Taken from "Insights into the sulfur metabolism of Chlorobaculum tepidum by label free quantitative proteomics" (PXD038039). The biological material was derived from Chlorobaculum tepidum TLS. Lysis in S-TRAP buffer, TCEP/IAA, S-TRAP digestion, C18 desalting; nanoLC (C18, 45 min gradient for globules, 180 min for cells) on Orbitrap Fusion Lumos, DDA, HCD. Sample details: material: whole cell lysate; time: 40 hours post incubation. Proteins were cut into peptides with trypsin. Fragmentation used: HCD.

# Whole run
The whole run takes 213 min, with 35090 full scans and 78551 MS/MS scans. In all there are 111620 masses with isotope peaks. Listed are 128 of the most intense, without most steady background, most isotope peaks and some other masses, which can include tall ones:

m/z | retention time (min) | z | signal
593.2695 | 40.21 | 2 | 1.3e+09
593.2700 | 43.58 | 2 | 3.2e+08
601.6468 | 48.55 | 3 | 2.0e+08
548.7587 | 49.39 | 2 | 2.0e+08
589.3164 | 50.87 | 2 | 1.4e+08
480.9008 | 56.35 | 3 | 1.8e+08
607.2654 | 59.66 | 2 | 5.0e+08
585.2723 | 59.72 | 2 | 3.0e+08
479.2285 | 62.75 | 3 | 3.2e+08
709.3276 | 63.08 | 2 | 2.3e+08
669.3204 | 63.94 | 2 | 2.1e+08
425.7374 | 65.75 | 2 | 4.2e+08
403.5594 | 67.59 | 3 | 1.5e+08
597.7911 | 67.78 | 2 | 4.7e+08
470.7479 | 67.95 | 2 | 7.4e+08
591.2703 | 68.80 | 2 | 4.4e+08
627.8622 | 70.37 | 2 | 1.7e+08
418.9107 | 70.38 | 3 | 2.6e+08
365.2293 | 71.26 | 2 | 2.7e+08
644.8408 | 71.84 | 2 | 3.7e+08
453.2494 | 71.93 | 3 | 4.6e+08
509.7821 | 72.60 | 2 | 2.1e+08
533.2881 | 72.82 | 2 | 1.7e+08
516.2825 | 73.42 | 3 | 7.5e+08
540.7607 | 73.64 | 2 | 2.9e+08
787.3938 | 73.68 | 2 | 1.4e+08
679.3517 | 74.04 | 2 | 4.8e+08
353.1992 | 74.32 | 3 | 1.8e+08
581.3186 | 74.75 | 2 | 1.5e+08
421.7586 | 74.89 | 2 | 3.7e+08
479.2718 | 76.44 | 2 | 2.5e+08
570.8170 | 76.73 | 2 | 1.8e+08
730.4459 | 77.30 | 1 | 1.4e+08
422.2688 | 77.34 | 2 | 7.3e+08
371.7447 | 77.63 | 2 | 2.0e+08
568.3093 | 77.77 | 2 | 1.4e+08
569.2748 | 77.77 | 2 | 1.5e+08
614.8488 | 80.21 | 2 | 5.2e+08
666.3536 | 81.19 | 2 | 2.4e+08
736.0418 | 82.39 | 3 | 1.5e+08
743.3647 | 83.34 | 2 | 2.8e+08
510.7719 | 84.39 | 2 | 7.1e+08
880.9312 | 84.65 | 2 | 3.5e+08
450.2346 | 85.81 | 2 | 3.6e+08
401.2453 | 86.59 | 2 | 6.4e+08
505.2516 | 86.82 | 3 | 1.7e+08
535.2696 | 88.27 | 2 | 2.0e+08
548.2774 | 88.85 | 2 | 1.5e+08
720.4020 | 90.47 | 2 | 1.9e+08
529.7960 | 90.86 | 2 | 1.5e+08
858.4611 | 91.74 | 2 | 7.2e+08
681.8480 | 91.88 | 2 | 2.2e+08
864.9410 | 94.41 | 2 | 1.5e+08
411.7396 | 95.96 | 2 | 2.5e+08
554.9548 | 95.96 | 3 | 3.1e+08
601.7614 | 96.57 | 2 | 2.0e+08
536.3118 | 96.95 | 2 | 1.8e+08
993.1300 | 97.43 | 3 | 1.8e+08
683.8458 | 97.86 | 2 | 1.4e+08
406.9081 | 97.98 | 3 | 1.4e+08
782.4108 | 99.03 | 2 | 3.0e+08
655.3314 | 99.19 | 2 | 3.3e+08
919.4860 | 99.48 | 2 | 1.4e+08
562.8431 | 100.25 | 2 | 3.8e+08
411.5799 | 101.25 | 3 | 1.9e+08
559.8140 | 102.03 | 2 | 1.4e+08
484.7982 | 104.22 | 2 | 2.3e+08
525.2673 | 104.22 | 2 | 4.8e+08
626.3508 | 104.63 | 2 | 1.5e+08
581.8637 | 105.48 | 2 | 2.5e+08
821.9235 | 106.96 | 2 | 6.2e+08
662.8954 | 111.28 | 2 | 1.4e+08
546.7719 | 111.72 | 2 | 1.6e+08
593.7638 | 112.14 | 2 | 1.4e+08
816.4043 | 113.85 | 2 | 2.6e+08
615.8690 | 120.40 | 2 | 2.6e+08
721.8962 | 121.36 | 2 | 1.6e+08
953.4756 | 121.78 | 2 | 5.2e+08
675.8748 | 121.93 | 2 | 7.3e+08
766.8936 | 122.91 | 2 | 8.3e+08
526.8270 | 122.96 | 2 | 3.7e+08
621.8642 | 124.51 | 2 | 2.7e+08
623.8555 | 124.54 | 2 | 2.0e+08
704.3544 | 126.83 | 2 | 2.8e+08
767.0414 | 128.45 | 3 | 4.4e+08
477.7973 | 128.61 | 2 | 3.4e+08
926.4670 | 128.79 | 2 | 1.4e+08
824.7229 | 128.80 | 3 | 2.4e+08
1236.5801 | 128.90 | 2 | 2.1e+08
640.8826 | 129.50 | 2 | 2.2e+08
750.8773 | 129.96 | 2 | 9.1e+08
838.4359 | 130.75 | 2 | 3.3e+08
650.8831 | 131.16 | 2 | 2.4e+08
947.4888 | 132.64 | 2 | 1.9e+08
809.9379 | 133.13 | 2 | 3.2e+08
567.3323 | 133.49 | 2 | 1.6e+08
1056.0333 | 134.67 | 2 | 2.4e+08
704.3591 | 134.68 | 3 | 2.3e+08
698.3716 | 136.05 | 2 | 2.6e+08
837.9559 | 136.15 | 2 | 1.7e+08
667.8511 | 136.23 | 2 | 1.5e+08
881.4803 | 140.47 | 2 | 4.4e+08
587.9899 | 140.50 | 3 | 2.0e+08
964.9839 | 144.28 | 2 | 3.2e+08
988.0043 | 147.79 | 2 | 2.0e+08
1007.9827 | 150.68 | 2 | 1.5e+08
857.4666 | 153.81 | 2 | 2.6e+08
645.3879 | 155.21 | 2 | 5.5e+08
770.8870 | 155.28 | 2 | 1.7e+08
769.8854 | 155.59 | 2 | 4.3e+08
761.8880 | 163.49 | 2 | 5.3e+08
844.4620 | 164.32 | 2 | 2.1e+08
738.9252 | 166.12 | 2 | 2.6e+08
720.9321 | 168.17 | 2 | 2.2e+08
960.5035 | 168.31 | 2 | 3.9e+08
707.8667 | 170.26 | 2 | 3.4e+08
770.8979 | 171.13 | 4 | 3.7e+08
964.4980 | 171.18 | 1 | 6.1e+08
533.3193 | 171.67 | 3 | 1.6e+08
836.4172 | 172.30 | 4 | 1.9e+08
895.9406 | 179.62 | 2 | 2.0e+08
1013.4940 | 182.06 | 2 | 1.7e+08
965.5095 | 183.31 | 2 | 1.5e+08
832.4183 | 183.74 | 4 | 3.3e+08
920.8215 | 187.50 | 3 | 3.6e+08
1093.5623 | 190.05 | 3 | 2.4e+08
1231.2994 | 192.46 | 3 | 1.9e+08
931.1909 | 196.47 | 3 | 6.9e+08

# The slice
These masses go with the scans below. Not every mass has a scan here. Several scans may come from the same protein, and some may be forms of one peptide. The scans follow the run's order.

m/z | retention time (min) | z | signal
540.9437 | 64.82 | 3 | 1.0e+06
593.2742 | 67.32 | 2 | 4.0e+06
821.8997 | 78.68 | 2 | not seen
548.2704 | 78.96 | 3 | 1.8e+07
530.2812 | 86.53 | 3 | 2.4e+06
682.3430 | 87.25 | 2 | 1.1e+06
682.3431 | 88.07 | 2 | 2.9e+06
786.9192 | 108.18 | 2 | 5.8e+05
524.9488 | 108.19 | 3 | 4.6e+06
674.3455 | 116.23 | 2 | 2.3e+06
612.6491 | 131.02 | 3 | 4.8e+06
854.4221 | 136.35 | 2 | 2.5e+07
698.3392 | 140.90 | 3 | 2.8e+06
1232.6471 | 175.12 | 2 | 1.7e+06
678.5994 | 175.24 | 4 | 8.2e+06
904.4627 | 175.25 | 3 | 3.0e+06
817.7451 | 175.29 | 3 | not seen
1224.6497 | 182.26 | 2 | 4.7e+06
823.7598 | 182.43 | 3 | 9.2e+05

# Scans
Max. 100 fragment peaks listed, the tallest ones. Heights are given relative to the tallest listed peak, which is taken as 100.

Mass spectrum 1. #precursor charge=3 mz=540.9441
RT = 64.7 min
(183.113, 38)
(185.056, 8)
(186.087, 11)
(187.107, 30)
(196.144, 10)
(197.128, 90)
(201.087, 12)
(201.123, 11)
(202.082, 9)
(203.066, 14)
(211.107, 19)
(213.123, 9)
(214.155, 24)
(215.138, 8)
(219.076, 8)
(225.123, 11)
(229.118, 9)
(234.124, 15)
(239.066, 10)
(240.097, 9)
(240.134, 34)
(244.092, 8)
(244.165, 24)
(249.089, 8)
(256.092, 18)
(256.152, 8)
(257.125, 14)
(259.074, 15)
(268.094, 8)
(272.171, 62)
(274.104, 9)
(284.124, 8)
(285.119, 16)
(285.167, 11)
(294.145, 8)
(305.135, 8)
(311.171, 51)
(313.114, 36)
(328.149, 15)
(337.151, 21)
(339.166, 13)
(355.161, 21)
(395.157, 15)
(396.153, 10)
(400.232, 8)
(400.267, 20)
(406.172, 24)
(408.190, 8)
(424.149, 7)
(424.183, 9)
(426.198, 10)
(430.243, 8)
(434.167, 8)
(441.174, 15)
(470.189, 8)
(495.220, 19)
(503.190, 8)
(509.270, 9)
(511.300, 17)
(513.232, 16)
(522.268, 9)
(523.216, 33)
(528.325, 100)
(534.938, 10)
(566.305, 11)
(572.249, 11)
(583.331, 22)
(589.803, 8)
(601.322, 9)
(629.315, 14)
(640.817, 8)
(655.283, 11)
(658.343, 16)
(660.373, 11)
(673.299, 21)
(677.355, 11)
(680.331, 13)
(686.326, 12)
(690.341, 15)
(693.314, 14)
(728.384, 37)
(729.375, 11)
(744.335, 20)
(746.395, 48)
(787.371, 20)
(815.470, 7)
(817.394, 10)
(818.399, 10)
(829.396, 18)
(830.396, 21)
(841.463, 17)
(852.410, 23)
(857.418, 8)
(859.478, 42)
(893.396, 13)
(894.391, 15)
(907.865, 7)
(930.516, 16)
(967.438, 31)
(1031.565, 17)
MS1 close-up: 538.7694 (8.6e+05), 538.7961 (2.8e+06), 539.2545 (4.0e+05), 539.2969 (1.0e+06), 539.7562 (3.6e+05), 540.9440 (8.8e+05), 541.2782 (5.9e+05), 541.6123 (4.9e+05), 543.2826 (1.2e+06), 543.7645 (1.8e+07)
Marked peaks: 244.165 (y2 +PK), 400.267 (y3 +R), 528.325 (y4 +Q), 746.395 (y5 +W[Dioxidation]), 859.478 (y6 +L), 430.243 (y6++), 930.516 (y7 +A), 1031.565 (y8 +T), 589.803 (y9++ +M[Oxidation]), 690.341 (y11++ +NS), 511.300 (y4-NH3), 256.152 (y4-NH3++), 658.343 (y11-CH4SO++), 225.123 (b2-NH3), 339.166 (b3-NH3), 426.198 (b4-NH3), 572.249 (b5-H2O), 673.299 (b6-H2O), 744.335 (b7-H2O), 857.418 (b8-H2O), 680.331 (b11-H2O++), 214.155 (a2), 534.938 (p-H2O+++)
Putative peptide: QINSM[Oxidation]TALW[Dioxidation]QRPK
ID confidence: very likely, 90%
Protein: Chaperone protein HtpG (htpG, Q8KE61)

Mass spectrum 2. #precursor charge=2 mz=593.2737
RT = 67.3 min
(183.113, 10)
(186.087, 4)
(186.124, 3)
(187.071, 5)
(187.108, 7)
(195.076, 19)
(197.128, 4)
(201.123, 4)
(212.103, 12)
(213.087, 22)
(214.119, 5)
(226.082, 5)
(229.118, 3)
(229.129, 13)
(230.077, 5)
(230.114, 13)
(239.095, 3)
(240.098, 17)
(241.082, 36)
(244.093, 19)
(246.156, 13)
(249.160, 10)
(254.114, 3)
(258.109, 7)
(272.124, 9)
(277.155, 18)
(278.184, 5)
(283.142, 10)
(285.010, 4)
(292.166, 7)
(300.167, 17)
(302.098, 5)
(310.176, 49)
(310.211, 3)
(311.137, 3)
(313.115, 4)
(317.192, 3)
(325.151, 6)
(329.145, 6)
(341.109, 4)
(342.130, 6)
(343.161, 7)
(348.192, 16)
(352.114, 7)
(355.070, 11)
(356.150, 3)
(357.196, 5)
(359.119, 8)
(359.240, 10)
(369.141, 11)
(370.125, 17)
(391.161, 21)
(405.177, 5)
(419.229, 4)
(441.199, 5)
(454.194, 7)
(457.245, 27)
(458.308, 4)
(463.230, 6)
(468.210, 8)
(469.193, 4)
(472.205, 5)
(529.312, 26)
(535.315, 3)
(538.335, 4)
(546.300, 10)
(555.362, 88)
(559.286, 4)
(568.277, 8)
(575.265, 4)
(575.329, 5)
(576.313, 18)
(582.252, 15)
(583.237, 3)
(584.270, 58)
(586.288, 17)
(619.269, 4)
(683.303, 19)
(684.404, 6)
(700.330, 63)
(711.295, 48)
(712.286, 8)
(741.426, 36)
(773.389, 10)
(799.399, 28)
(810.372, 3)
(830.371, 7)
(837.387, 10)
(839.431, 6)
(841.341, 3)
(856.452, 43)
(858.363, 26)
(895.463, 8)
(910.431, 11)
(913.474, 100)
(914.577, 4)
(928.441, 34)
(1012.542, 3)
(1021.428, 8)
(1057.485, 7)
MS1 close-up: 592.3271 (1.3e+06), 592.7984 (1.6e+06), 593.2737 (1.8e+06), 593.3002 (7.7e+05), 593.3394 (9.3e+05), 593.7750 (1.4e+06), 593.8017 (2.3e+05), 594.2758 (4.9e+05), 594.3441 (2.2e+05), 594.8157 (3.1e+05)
Marked peaks: 310.176 (y2 +YK), 457.245 (y3 +F), 586.288 (y4 +E), 700.330 (y5 +N), 799.399 (y6 +V), 928.441 (y7 +E), 1057.485 (y8 +E), 258.109 (b2 +QE), 292.166 (y2-H2O), 568.277 (y4-H2O), 683.303 (y5-NH3), 910.431 (y7-H2O), 240.098 (b2-H2O), 241.082 (b2-NH3), 369.141 (b3-H2O), 370.125 (b3-NH3), 468.210 (b4-H2O), 469.193 (b4-NH3), 582.252 (b5-H2O), 583.237 (b5-NH3), 711.295 (b6-H2O), 858.363 (b7-H2O), 1021.428 (b8-H2O), 230.114 (a2), 584.270 (p-H2O++), 186.124 (int(VN-CO)), 201.123 (int(EV-CO)), 214.119 (int(VN)), 226.082 (int(NE-H2O)), 229.118 (int(EV)), 244.093 (int(NE)), 283.142 (int(FY-CO)), 311.137 (int(FY)), 325.151 (int(EVN-H2O)), 343.161 (int(EVN)), 391.161 (int(NEF)), 472.205 (int(EEVN))
Putative peptide: QEEVNEFYK
ID confidence: near certain, 99%
Protein: Chaperone protein HtpG (htpG, Q8KE61)

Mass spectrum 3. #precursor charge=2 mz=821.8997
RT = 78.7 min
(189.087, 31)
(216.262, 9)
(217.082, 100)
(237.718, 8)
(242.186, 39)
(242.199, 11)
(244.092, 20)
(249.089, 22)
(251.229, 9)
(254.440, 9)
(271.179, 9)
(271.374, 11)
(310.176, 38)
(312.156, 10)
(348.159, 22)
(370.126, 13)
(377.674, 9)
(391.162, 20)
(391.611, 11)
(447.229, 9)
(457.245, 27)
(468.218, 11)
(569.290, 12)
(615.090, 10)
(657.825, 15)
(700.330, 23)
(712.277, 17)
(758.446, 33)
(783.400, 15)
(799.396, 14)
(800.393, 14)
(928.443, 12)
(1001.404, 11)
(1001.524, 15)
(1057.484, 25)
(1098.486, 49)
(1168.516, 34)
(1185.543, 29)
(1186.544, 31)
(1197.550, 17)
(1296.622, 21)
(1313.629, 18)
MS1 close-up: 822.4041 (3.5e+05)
Compared with scan 2, the neutral mass is about 457.25 Da heavier. The peaks in common include that scan's y2, y3, y5, y6, y7 and y8.
Marked peaks: 310.176 (y2 +YK), 457.245 (y3 +F), 700.330 (y5 +NE), 799.396 (y6 +V), 928.443 (y7 +E), 1057.484 (y8 +E), 1185.543 (y9 +Q), 1313.629 (y10 +K), 217.082 (b2 +SE), 1168.516 (y9-NH3), 1296.622 (y10-NH3), 312.156 (b3-H2O), 569.290 (b5-NH3), 189.087 (a2), 242.186 (int(LK)), 244.092 (int(NE)), 391.162 (int(NEF)), 800.393 (y6 iso1), 1186.544 (y9 iso1)
Putative peptide: SELKQEEVNEFYK
ID confidence: near certain, 99%
Protein: Chaperone protein HtpG (htpG, Q8KE61)

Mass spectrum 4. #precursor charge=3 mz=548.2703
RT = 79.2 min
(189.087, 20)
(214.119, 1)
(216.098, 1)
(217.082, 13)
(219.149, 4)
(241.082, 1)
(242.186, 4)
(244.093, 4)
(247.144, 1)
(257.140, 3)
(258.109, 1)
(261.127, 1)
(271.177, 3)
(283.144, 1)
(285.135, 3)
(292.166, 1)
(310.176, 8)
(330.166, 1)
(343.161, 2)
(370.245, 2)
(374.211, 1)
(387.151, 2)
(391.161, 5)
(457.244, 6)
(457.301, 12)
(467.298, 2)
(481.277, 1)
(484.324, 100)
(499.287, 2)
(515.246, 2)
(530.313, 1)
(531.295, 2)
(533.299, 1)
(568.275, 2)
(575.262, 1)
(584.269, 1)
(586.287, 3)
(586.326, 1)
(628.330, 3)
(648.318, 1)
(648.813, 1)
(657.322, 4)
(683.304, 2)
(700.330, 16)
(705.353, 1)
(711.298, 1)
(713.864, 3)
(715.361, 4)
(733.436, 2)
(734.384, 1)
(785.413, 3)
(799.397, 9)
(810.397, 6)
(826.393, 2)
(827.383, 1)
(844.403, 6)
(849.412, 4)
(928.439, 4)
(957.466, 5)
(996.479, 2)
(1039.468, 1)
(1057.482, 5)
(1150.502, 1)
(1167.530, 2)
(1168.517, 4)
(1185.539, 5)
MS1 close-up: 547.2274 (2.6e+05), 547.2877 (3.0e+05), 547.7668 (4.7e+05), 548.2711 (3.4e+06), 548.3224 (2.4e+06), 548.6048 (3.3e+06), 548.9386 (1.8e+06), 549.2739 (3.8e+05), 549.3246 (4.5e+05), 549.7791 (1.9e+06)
The same neutral mass as scan 3, at another charge. The peaks in common include that scan's b2, y2, y3, y5, y6, y7, y8 and y9.
Marked peaks: 310.176 (y2 +YK), 457.244 (y3 +F), 586.287 (y4 +E), 700.330 (y5 +N), 799.397 (y6 +V), 928.439 (y7 +E), 1057.482 (y8 +E), 1185.539 (y9 +Q), 657.322 (y10++ +K), 713.864 (y11++ +L), 217.082 (b2 +SE), 330.166 (b3 +L), 715.361 (b6 +KQE), 844.403 (b7 +E), 292.166 (y2-H2O), 568.275 (y4-H2O), 285.135 (y4-NH3++), 683.304 (y5-NH3), 1039.468 (y8-H2O), 1167.530 (y9-H2O), 1168.517 (y9-NH3), 584.269 (y9-H2O++), 648.318 (y10-H2O++), 648.813 (y10-NH3++), 705.353 (y11-NH3++), 826.393 (b7-H2O), 827.383 (b7-NH3), 189.087 (a2), 214.119 (int(VN)), 216.098 (int(NE-CO)), 242.186 (int(LK)), 244.093 (int(NE)), 258.109 (int(QE)), 343.161 (int(EVN)), 370.245 (int(LKQ)), 387.151 (int(QEE)), 391.161 (int(NEF)), 499.287 (int(ELKQ)), 515.246 (int(KQEE))
Putative peptide: SELKQEEVNEFYK
ID confidence: near certain, 99%
Protein: Chaperone protein HtpG (htpG, Q8KE61)

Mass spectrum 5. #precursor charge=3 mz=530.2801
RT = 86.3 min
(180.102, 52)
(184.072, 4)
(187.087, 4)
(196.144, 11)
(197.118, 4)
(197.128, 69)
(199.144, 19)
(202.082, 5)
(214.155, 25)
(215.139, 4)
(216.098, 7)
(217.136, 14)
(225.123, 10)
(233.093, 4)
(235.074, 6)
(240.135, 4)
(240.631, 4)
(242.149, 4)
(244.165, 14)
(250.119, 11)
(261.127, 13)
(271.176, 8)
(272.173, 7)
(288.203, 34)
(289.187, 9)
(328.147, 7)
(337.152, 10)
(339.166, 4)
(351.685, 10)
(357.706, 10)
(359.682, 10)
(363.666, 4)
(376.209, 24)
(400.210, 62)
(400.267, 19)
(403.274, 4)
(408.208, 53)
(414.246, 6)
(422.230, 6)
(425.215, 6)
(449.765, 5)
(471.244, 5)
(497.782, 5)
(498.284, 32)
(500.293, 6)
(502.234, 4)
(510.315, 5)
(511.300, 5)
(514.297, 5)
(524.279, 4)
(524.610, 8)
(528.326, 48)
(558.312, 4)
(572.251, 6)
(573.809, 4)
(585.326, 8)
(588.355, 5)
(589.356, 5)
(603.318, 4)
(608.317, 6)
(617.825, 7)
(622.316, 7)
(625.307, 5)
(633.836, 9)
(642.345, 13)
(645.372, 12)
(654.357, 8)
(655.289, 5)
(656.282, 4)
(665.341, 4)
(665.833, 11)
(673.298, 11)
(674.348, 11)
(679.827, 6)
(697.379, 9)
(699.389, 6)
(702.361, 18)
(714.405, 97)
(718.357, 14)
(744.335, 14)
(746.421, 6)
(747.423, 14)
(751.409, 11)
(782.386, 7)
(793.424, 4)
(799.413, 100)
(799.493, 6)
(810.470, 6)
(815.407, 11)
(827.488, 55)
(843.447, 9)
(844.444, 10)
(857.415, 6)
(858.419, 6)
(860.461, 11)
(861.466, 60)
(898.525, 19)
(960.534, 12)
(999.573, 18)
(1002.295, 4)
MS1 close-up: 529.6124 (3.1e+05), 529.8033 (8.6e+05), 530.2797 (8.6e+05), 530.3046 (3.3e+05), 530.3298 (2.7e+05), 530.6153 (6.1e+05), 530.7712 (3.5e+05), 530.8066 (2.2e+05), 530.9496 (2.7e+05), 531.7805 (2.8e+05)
Relative to scan 1, this peptide measures about 31.99 Da lighter. The peaks in common include scan 1's y2, y3 and y4. Shifted by that mass, divided by the ion's charge: that scan's y5 to 714.405, y6 to 827.488, y6++ to 414.246, y7 to 898.525, y8 to 999.573.
Marked peaks: 244.165 (y2 +PK), 400.267 (y3 +R), 528.326 (y4 +Q), 714.405 (y5 +W), 357.706 (y5++), 827.488 (y6 +L), 414.246 (y6++), 898.525 (y7 +A), 449.765 (y7++), 999.573 (y8 +T), 500.293 (y8++), 573.809 (y9++ +M[Oxidation]), 674.348 (y11++ +NS), 242.149 (b2 +QI), 510.315 (y4-H2O), 511.300 (y4-NH3), 697.379 (y5-NH3), 608.317 (y10-H2O++), 642.345 (y11-CH4SO++), 665.341 (y11-H2O++), 665.833 (y11-NH3++), 225.123 (b2-NH3), 339.166 (b3-NH3), 425.215 (b4-H2O), 572.251 (b5-H2O), 673.298 (b6-H2O), 744.335 (b7-H2O), 857.415 (b8-H2O), 214.155 (a2), 524.279 (p-H2O+++), 524.610 (p-NH3+++), 471.244 (int(WQR))
Putative peptide: QINSM[Oxidation]TALWQRPK
ID confidence: near certain, 99%
Protein: Chaperone protein HtpG (htpG, Q8KE61)

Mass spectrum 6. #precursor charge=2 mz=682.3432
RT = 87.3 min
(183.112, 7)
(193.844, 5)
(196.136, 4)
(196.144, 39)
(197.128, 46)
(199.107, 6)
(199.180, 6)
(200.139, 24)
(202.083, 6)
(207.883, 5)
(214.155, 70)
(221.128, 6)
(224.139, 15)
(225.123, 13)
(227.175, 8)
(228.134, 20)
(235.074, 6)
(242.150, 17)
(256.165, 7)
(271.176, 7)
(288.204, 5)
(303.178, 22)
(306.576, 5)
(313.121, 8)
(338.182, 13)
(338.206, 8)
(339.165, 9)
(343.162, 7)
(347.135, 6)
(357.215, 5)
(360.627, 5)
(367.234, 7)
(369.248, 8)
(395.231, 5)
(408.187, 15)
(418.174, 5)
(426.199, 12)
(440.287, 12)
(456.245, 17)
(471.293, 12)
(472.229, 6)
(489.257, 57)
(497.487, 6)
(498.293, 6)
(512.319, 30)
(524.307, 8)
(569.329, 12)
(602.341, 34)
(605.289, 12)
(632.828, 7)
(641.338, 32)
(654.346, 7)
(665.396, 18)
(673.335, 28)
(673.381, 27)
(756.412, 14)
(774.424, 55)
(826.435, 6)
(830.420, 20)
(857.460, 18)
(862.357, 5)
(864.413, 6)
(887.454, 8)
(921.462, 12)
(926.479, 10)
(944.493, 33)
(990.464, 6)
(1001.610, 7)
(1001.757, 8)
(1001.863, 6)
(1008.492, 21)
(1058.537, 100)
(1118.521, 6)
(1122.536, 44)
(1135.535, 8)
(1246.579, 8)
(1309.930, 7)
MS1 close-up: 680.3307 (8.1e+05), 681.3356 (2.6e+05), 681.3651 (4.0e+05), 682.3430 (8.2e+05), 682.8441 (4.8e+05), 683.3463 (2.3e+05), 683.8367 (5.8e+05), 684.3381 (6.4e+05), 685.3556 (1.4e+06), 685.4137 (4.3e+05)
Against scan 5, the neutral mass is about 225.15 Da lighter. Recurring here: scan 5's b2. Shifted by that mass: that scan's y4 to 303.178 (y2 here), y5 to 489.257 (y3 here), y6 to 602.341 (y4 here), y7 to 673.381 (y5 here), y8 to 774.424 (y6 here).
Marked peaks: 303.178 (y2 +QR), 489.257 (y3 +W), 602.341 (y4 +L), 673.381 (y5 +A), 774.424 (y6 +T), 921.462 (y7 +M[Oxidation]), 1008.492 (y8 +S), 1122.536 (y9 +N), 242.150 (b2 +QI), 472.229 (y3-NH3), 756.412 (y6-H2O), 857.460 (y7-CH4SO), 944.493 (y8-CH4SO), 1058.537 (y9-CH4SO), 224.139 (b2-H2O), 225.123 (b2-NH3), 338.182 (b3-H2O), 339.165 (b3-NH3), 426.199 (b4-NH3), 214.155 (a2), 673.335 (p-H2O++)
Putative peptide: QINSM[Oxidation]TALWQR
ID confidence: near certain, 99%
Protein: Chaperone protein HtpG (htpG, Q8KE61)

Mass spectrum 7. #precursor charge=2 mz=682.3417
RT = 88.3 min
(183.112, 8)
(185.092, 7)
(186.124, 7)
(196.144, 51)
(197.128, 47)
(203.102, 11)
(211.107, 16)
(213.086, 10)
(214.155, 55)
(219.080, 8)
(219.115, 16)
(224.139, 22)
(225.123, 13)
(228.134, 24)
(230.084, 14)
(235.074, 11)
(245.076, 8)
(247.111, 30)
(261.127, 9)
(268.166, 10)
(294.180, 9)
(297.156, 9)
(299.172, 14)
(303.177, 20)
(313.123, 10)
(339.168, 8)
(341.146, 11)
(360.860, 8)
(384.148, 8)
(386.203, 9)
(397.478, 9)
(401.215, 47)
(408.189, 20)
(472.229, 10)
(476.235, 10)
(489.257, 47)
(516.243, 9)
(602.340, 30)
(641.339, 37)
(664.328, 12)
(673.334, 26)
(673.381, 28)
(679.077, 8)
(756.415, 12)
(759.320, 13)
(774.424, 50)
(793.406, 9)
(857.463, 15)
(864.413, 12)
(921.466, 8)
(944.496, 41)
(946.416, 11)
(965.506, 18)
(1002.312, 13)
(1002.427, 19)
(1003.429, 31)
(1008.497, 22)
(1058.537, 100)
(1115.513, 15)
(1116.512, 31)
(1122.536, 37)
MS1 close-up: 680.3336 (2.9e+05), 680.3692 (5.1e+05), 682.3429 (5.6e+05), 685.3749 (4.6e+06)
Same precursor as scan 6. Shared peaks include scan 6's y2, y3, y4, y5, y6, y7, y8 and y9.
Marked peaks: 303.177 (y2 +QR), 489.257 (y3 +W), 602.340 (y4 +L), 673.381 (y5 +A), 774.424 (y6 +T), 921.466 (y7 +M[Oxidation]), 1008.497 (y8 +S), 1122.536 (y9 +N), 472.229 (y3-NH3), 756.415 (y6-H2O), 857.463 (y7-CH4SO), 944.496 (y8-CH4SO), 1058.537 (y9-CH4SO), 224.139 (b2-H2O), 225.123 (b2-NH3), 339.168 (b3-NH3), 214.155 (a2), 673.334 (p-H2O++)
Putative peptide: QINSM[Oxidation]TALWQR
ID confidence: near certain, 99%
Protein: Chaperone protein HtpG (htpG, Q8KE61)

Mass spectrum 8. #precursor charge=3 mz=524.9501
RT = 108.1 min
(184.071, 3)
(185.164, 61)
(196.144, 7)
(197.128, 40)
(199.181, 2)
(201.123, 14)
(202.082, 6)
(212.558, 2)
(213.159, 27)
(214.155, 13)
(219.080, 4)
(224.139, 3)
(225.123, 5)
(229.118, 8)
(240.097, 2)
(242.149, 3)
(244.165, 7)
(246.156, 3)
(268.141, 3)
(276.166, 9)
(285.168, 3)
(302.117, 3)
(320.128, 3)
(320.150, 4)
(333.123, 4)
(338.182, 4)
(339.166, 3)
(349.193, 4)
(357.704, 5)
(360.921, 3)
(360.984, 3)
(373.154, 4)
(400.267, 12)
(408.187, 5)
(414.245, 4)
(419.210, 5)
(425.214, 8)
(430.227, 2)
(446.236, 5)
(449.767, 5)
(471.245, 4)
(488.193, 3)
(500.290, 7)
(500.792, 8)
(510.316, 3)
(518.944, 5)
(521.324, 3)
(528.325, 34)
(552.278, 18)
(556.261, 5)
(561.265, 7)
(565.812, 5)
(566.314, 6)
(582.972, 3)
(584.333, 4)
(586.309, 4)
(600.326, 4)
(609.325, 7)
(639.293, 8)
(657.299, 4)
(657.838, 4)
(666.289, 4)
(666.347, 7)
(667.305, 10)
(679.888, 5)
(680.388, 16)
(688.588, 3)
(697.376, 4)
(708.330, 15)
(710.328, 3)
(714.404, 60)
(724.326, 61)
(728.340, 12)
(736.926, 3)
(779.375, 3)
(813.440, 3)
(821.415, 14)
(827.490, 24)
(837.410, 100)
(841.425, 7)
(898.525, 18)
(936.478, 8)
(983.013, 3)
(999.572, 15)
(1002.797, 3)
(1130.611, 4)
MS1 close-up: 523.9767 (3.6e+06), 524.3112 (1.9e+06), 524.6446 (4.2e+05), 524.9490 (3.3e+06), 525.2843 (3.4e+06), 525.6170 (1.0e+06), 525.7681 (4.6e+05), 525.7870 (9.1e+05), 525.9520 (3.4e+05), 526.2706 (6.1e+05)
Compared with scan 5, this peptide measures about 15.99 Da lighter. The peaks in common include scan 5's y5, y5++, y6, y6++, y7, y7++, y8 and y8++. Shifted by that mass, divided by the ion's charge: scan 5's y9++ to 565.812, y11++ to 666.347.
Marked peaks: 244.165 (y2 +PK), 400.267 (y3 +R), 528.325 (y4 +Q), 714.404 (y5 +W), 357.704 (y5++), 827.490 (y6 +L), 414.245 (y6++), 898.525 (y7 +A), 449.767 (y7++), 999.572 (y8 +T), 500.290 (y8++), 1130.611 (y9 +M), 565.812 (y9++), 609.325 (y10++ +S), 666.347 (y11++ +N), 242.149 (b2 +QI), 510.316 (y4-H2O), 697.376 (y5-NH3), 349.193 (y5-NH3++), 600.326 (y10-H2O++), 657.838 (y11-NH3++), 224.139 (b2-H2O), 225.123 (b2-NH3), 338.182 (b3-H2O), 339.166 (b3-NH3), 425.214 (b4-H2O), 657.299 (b6-H2O), 728.340 (b7-H2O), 841.425 (b8-H2O), 214.155 (a2), 518.944 (p-H2O+++), 302.117 (int(SMT-H2O)), 320.128 (int(SMT)), 333.123 (int(NSM)), 471.245 (int(WQR)), 584.333 (int(LWQR)), 500.792 (y8++ iso1), 566.314 (y9++ iso1)
Putative peptide: QINSMTALWQRPK
ID confidence: near certain, 99%
Protein: Chaperone protein HtpG (htpG, Q8KE61)

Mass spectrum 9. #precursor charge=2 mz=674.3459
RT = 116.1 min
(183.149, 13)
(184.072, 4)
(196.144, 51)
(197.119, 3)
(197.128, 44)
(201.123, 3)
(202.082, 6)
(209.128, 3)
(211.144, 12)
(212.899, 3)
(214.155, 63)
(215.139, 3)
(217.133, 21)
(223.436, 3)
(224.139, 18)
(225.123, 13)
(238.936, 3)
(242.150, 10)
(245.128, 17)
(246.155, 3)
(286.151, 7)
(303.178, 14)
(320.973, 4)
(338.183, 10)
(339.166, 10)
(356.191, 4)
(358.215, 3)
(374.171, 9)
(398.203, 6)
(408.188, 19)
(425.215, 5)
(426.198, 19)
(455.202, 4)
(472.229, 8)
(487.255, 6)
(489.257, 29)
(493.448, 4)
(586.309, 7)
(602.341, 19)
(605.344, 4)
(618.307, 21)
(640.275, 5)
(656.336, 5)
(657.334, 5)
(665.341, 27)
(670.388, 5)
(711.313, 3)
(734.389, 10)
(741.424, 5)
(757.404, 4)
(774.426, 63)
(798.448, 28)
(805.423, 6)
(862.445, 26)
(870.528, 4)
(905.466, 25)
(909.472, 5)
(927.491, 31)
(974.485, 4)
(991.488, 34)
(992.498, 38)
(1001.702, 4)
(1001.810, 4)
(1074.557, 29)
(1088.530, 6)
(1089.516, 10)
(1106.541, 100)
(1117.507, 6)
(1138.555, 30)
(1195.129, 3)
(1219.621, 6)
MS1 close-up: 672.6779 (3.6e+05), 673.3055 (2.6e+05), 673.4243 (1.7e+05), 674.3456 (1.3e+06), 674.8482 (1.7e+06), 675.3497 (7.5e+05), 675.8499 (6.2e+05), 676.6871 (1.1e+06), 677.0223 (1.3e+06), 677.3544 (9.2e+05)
Against scan 7, the neutral mass is about 15.99 Da lighter. Recurring here: that scan's y2, y3, y4 and y6. Moved by the same mass: that scan's y7 to 905.466, y8 to 992.498, y9 to 1106.541.
Marked peaks: 303.178 (y2 +QR), 489.257 (y3 +W), 602.341 (y4 +L), 774.426 (y6 +TA), 905.466 (y7 +M), 992.498 (y8 +S), 1106.541 (y9 +N), 1219.621 (y10 +I), 242.150 (b2 +QI), 356.191 (b3 +N), 286.151 (y2-NH3), 472.229 (y3-NH3), 757.404 (y6-NH3), 974.485 (y8-H2O), 1088.530 (y9-H2O), 1089.516 (y9-NH3), 224.139 (b2-H2O), 225.123 (b2-NH3), 338.183 (b3-H2O), 339.166 (b3-NH3), 425.215 (b4-H2O), 426.198 (b4-NH3), 214.155 (a2), 665.341 (p-H2O++), 184.072 (int(NS-H2O)), 202.082 (int(NS))
Putative peptide: QINSMTALWQR
ID confidence: near certain, 99%
Protein: Chaperone protein HtpG (htpG, Q8KE61)

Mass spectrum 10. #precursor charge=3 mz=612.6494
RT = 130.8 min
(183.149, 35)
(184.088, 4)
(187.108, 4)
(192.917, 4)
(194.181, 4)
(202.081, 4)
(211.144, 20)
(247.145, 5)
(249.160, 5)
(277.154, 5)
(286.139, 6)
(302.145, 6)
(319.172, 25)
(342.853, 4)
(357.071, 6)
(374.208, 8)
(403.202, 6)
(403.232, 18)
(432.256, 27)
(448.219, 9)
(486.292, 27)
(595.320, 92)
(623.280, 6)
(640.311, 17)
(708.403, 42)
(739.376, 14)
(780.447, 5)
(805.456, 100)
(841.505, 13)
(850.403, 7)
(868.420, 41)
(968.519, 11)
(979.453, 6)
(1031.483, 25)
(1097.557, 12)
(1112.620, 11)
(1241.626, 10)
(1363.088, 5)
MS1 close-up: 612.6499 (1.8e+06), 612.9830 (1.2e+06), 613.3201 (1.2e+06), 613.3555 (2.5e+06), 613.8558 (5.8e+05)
Marked peaks: 319.172 (y3 +GSR), 432.256 (y4 +I), 595.320 (y5 +Y), 708.403 (y6 +I), 805.456 (y7 +P), 403.232 (y7++), 968.519 (y8 +Y), 1097.557 (y9 +E), 640.311 (b5), 739.376 (b6 +V), 868.420 (b7 +E), 1031.483 (b8 +Y), 1241.626 (b10 +PI), 302.145 (y3-NH3), 623.280 (b5-NH3), 850.403 (b7-H2O), 183.149 (int(PI-CO)), 202.081 (int(SN)), 211.144 (int(PI)), 247.145 (int(FV)), 249.160 (int(IY-CO)), 277.154 (int(IY)), 374.208 (int(YPI)), 448.219 (int(SNFV))
Putative peptide: KYSNFVEYPIYIGSR
ID confidence: near certain, 99%
Protein: Chaperone protein HtpG (htpG, Q8KE61)
Probably co-isolated: IGDVELIPLEK (2+), giving 286.139 (b3), 486.292 (y4), 841.505 (y7), 1112.620 (y10)

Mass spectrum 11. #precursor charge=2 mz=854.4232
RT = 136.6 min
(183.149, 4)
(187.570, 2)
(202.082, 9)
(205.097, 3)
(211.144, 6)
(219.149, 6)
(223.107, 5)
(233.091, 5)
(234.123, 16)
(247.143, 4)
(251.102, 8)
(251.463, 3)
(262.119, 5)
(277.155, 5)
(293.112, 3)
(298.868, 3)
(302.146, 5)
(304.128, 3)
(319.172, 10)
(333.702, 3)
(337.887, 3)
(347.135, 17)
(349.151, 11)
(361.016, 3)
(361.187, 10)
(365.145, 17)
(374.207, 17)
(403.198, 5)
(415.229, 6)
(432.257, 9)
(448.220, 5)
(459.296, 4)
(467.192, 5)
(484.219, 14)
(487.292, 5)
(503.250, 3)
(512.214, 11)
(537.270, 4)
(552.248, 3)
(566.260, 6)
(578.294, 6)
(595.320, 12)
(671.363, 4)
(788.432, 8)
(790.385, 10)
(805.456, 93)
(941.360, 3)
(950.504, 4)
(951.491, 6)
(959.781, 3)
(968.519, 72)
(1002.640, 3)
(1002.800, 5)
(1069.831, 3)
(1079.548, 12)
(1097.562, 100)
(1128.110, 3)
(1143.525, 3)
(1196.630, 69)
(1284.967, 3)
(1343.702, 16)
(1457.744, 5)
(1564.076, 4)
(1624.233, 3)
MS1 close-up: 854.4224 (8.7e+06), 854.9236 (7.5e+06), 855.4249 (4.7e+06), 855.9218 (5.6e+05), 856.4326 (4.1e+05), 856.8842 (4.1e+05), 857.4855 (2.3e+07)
Compared with scan 10, this peptide measures about 128.09 Da lighter. The peaks in common include that scan's y3, y4, y5, y7, y8 and y9. Moved by the same mass: that scan's b5 to 512.214 (b4 here).
Marked peaks: 319.172 (y3 +GSR), 432.257 (y4 +I), 595.320 (y5 +Y), 805.456 (y7 +PI), 968.519 (y8 +Y), 1097.562 (y9 +E), 1196.630 (y10 +V), 1343.702 (y11 +F), 1457.744 (y12 +N), 251.102 (b2 +YS), 365.145 (b3 +N), 512.214 (b4 +F), 302.146 (y3-NH3), 415.229 (y4-NH3), 578.294 (y5-NH3), 788.432 (y7-NH3), 950.504 (y8-H2O), 951.491 (y8-NH3), 1079.548 (y9-H2O), 233.091 (b2-H2O), 347.135 (b3-H2O), 223.107 (a2), 484.219 (a4), 183.149 (int(PI-CO)), 202.082 (int(SN)), 211.144 (int(PI)), 219.149 (int(FV-CO)), 234.123 (int(NF-CO)), 247.143 (int(FV)), 262.119 (int(NF)), 277.155 (int(IY)), 293.112 (int(EY)), 349.151 (int(SNF)), 361.187 (int(NFV)), 374.207 (int(YPI)), 448.220 (int(SNFV)), 487.292 (int(PIYI)), 503.250 (int(EYPI)), 537.270 (int(YPIY))
Putative peptide: YSNFVEYPIYIGSR
ID confidence: near certain, 99%
Protein: Chaperone protein HtpG (htpG, Q8KE61)

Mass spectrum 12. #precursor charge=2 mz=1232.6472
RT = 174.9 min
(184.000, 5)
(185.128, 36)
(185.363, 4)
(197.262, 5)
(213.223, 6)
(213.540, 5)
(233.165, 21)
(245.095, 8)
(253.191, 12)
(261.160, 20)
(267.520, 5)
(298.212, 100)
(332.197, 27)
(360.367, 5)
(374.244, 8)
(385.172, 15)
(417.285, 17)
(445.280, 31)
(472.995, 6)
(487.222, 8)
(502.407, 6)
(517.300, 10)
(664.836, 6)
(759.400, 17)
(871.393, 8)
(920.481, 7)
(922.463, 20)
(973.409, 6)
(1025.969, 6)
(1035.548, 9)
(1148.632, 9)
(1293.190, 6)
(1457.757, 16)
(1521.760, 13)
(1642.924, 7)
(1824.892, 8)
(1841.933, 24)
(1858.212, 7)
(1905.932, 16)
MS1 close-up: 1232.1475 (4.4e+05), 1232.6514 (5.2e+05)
Marked peaks: 517.300 (y5), 759.400 (y7 +NQ), 922.463 (y8 +Y), 1035.548 (y9 +L), 1148.632 (y10 +L), 1521.760 (y13 +PM[Oxidation]E), 1905.932 (y17), 185.128 (b2 +AL), 298.212 (b3 +L), 445.280 (b4 +F), 1457.757 (y13-CH4SO), 1841.933 (y17-CH4SO), 417.285 (a4), 233.165 (int(LF-CO)), 245.095 (int(PM[Oxidation])), 261.160 (int(LF)), 374.244 (int(LLF)), 385.172 (int(PSEA)), 487.222 (int(PM[Oxidation]EL))
Putative peptide: ALLFIPSEAPM[Oxidation]ELLYNQGALEK via the M+1 peak
ID confidence: very likely, 90%
Protein: Chaperone protein HtpG (htpG, Q8KE61)

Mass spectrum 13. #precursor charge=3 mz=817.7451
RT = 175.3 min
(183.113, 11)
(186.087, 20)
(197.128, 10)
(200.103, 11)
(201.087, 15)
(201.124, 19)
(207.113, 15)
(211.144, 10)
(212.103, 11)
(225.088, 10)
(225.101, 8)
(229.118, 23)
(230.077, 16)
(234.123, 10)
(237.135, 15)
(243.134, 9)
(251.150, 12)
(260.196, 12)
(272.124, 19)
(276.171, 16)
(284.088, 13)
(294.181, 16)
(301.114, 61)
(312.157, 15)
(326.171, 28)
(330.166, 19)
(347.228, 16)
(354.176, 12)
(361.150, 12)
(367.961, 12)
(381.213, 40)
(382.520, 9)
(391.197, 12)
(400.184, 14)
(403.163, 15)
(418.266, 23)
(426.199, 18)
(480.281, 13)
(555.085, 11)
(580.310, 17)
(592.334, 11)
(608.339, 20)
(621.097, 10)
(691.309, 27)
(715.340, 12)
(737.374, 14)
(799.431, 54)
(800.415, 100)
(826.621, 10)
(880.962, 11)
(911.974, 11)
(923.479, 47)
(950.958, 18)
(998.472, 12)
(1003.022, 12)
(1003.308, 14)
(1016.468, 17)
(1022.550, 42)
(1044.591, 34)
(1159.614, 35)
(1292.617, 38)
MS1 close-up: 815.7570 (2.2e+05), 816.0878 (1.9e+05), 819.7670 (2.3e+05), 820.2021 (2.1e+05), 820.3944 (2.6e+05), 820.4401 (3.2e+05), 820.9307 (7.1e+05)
Marked peaks: 294.181 (y2 +FK), 381.213 (y3 +S), 480.281 (y4 +V), 608.339 (y6 +GA), 923.479 (y9 +SVE), 1022.550 (y10 +V), 1159.614 (y11 +H), 580.310 (y11++), 880.962 (y16++), 186.087 (b2 +AN), 301.114 (b3 +D), 691.309 (b6 +FKD), 1016.468 (b9 +PLD), 1292.617 (b11 +YL), 715.340 (b12++ +H), 950.958 (b17++), 276.171 (y2-H2O), 284.088 (b3-NH3), 326.171 (int(DPL)), 391.197 (int(DFK))
Putative peptide: ANDFKDPLDYLHVSVEGAVSFK
ID confidence: near certain, 99%
Protein: Chaperone protein HtpG (htpG, Q8KE61)

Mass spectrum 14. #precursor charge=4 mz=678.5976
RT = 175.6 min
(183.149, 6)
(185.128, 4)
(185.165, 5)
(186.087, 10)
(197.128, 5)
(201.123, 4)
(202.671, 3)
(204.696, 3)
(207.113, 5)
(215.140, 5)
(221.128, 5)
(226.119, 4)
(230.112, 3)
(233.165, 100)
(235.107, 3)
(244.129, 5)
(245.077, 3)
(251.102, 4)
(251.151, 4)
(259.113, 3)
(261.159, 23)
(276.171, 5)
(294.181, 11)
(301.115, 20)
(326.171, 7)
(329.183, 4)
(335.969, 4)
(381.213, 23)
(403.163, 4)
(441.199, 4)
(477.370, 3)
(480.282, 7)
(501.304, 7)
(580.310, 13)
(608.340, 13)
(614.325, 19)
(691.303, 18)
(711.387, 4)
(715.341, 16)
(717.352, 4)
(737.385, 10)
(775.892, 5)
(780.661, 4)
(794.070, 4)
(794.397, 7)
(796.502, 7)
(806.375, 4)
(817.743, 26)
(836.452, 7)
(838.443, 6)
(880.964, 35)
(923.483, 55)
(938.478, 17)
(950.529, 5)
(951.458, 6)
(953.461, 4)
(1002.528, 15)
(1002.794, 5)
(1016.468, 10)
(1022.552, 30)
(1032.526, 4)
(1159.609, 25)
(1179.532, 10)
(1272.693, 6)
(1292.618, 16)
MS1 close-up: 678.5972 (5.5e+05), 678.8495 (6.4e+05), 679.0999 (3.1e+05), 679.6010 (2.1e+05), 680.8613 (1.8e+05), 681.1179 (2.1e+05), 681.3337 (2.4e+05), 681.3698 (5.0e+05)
Compared with scan 13, the neutral mass is about 260.15 Da heavier. Shared peaks include that scan's y3, y4, y6, y9, y10, y11, y11++ and y16++. Shifted by that mass: scan 13's b6 to 951.458 (b8 here).
Marked peaks: 294.181 (y2 +FK), 381.213 (y3 +S), 480.282 (y4 +V), 608.340 (y6 +GA), 737.385 (y7 +E), 836.452 (y8 +V), 923.483 (y9 +S), 1022.552 (y10 +V), 1159.609 (y11 +H), 580.310 (y11++), 1272.693 (y12 +L), 775.892 (y14++ +DY), 880.964 (y16++ +PL), 1002.528 (y18++ +KD), 794.070 (y21+++ +NDF), 817.743 (y22+++ +A), 261.159 (b2 +FI), 951.458 (b8), 276.171 (y2-H2O), 691.303 (b6-NH3), 233.165 (a2), 185.128 (int(IA)), 186.087 (int(AN)), 207.113 (int(SF-CO)), 235.107 (int(SF)), 244.129 (int(KD)), 251.151 (int(LH)), 301.115 (int(AND)), 326.171 (int(DPL)), 441.199 (int(DPLD))
Putative peptide: FIANDFKDPLDYLHVSVEGAVSFK
ID confidence: near certain, 99%
Protein: Chaperone protein HtpG (htpG, Q8KE61)

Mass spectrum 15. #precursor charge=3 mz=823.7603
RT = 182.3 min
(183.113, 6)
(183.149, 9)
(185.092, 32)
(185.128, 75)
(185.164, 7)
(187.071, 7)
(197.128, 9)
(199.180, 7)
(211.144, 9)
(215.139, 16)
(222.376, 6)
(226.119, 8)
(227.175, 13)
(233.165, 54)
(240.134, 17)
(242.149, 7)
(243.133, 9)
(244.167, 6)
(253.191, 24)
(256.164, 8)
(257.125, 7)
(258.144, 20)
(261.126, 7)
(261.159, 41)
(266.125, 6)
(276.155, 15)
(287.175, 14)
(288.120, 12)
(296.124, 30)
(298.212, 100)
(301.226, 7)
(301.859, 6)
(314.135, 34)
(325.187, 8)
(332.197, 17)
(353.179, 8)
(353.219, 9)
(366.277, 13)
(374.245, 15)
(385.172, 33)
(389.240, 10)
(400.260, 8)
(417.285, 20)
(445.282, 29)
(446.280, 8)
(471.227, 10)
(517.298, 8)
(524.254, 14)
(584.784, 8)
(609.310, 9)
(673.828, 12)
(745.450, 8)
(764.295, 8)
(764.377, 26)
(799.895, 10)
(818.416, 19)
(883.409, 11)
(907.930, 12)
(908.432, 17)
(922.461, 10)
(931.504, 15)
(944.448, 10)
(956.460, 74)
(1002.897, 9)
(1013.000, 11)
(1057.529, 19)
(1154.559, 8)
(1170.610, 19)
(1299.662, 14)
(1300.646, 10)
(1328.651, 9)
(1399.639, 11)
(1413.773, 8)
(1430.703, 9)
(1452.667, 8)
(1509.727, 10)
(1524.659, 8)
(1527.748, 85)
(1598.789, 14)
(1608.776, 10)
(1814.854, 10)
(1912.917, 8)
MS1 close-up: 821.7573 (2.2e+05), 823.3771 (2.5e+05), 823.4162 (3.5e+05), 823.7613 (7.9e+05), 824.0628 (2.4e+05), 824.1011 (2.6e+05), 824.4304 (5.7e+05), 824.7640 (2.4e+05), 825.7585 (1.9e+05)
Marked peaks: 276.155 (y2 +EK), 389.240 (y3 +L), 517.298 (y5 +GA), 922.461 (y8 +YNQ), 1299.662 (y11 +E[Cation:Na]LL), 1430.703 (y12 +M), 1527.748 (y13 +P), 764.377 (y13++), 1598.789 (y14 +A), 799.895 (y14++), 1814.854 (y16 +SE), 907.930 (y16++), 956.460 (y17++ +P), 1013.000 (y18++ +I), 185.128 (b2 +AL), 298.212 (b3 +L), 445.282 (b4 +F), 258.144 (y2-H2O), 1509.727 (y13-H2O), 417.285 (a4), 183.149 (int(IP-CO)), 185.092 (int(PS)), 199.180 (int(LL-CO)), 211.144 (int(IP)), 215.139 (int(LE-CO)), 227.175 (int(LL)), 233.165 (int(LF-CO)), 242.149 (int(GAL)), 243.133 (int(LE)), 257.125 (int(QGA)), 261.159 (int(LF)), 288.120 (int(SEA)), 296.124 (int(PSE-H2O)), 314.135 (int(PSE)), 374.245 (int(LLF)), 385.172 (int(PSEA)), 908.432 (y16++ iso1)
Putative peptide: ALLFIPSEAPMELLYNQGALEK with a sodium ion in place of a proton (+21.982 Da); the site is not settled
ID confidence: very likely, 90%
Protein: Chaperone protein HtpG (htpG, Q8KE61)

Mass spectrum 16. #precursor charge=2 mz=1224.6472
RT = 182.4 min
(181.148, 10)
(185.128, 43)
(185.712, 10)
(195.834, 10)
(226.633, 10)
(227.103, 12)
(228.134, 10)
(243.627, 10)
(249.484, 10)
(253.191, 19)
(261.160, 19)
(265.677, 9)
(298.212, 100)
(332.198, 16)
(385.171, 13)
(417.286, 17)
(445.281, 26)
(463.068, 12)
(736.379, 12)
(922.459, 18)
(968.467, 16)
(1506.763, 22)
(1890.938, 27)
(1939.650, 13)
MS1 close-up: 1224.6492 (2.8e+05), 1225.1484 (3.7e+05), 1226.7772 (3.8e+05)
Marked peaks: 922.459 (y8), 185.128 (b2 +AL), 298.212 (b3 +L), 445.281 (b4 +F), 417.286 (a4), 261.160 (int(LF)), 385.171 (int(PSEA))
Putative peptide: ALLFIPSEAPMELLYNQGALEK via the M+1 peak
ID confidence: toss-up, 50%
Not ruled out: ALLFIPSEAPMELLYN[Deamidated]QGALEK (long shot, 10%)
Protein: Chaperone protein HtpG (htpG, Q8KE61), if the peptide is right

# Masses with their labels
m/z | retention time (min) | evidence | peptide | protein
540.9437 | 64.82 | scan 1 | QINSM[Oxidation]TALW[Dioxidation]QRPK | htpG
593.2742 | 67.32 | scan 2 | QEEVNEFYK | htpG
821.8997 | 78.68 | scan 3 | SELKQEEVNEFYK | htpG
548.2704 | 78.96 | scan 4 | SELKQEEVNEFYK | htpG
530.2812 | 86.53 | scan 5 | QINSM[Oxidation]TALWQRPK | htpG
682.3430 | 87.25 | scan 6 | QINSM[Oxidation]TALWQR | htpG
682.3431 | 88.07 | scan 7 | QINSM[Oxidation]TALWQR | htpG
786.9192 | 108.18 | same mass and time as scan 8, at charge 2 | QINSMTALWQRPK | htpG
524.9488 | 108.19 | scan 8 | QINSMTALWQRPK | htpG
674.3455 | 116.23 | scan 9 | QINSMTALWQR | htpG
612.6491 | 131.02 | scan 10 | KYSNFVEYPIYIGSR | htpG
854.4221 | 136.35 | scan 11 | YSNFVEYPIYIGSR | htpG
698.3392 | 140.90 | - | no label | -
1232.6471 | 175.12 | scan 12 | ALLFIPSEAPM[Oxidation]ELLYNQGALEK via the M+1 peak | htpG
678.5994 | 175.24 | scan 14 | FIANDFKDPLDYLHVSVEGAVSFK | htpG
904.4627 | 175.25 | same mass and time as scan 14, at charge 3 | FIANDFKDPLDYLHVSVEGAVSFK | htpG
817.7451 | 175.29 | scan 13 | ANDFKDPLDYLHVSVEGAVSFK | htpG
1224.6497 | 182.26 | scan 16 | ALLFIPSEAPMELLYNQGALEK via the M+1 peak (only a guess) | htpG, if the peptide is right
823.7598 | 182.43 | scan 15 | ALLFIPSEAPMELLYNQGALEK plus a sodium ion in place of a proton (+21.982 Da), site not determined | htpG

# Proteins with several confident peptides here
- Scans 1, 2, 3, 4, 5, 6, 7, 8, 9, 10, 11, 12, 13, 14 and 15: 9 peptides of Chaperone protein HtpG (htpG, Q8KE61). These scans cover residues 207-293 of its 629 residues. Scan 16 may belong here too.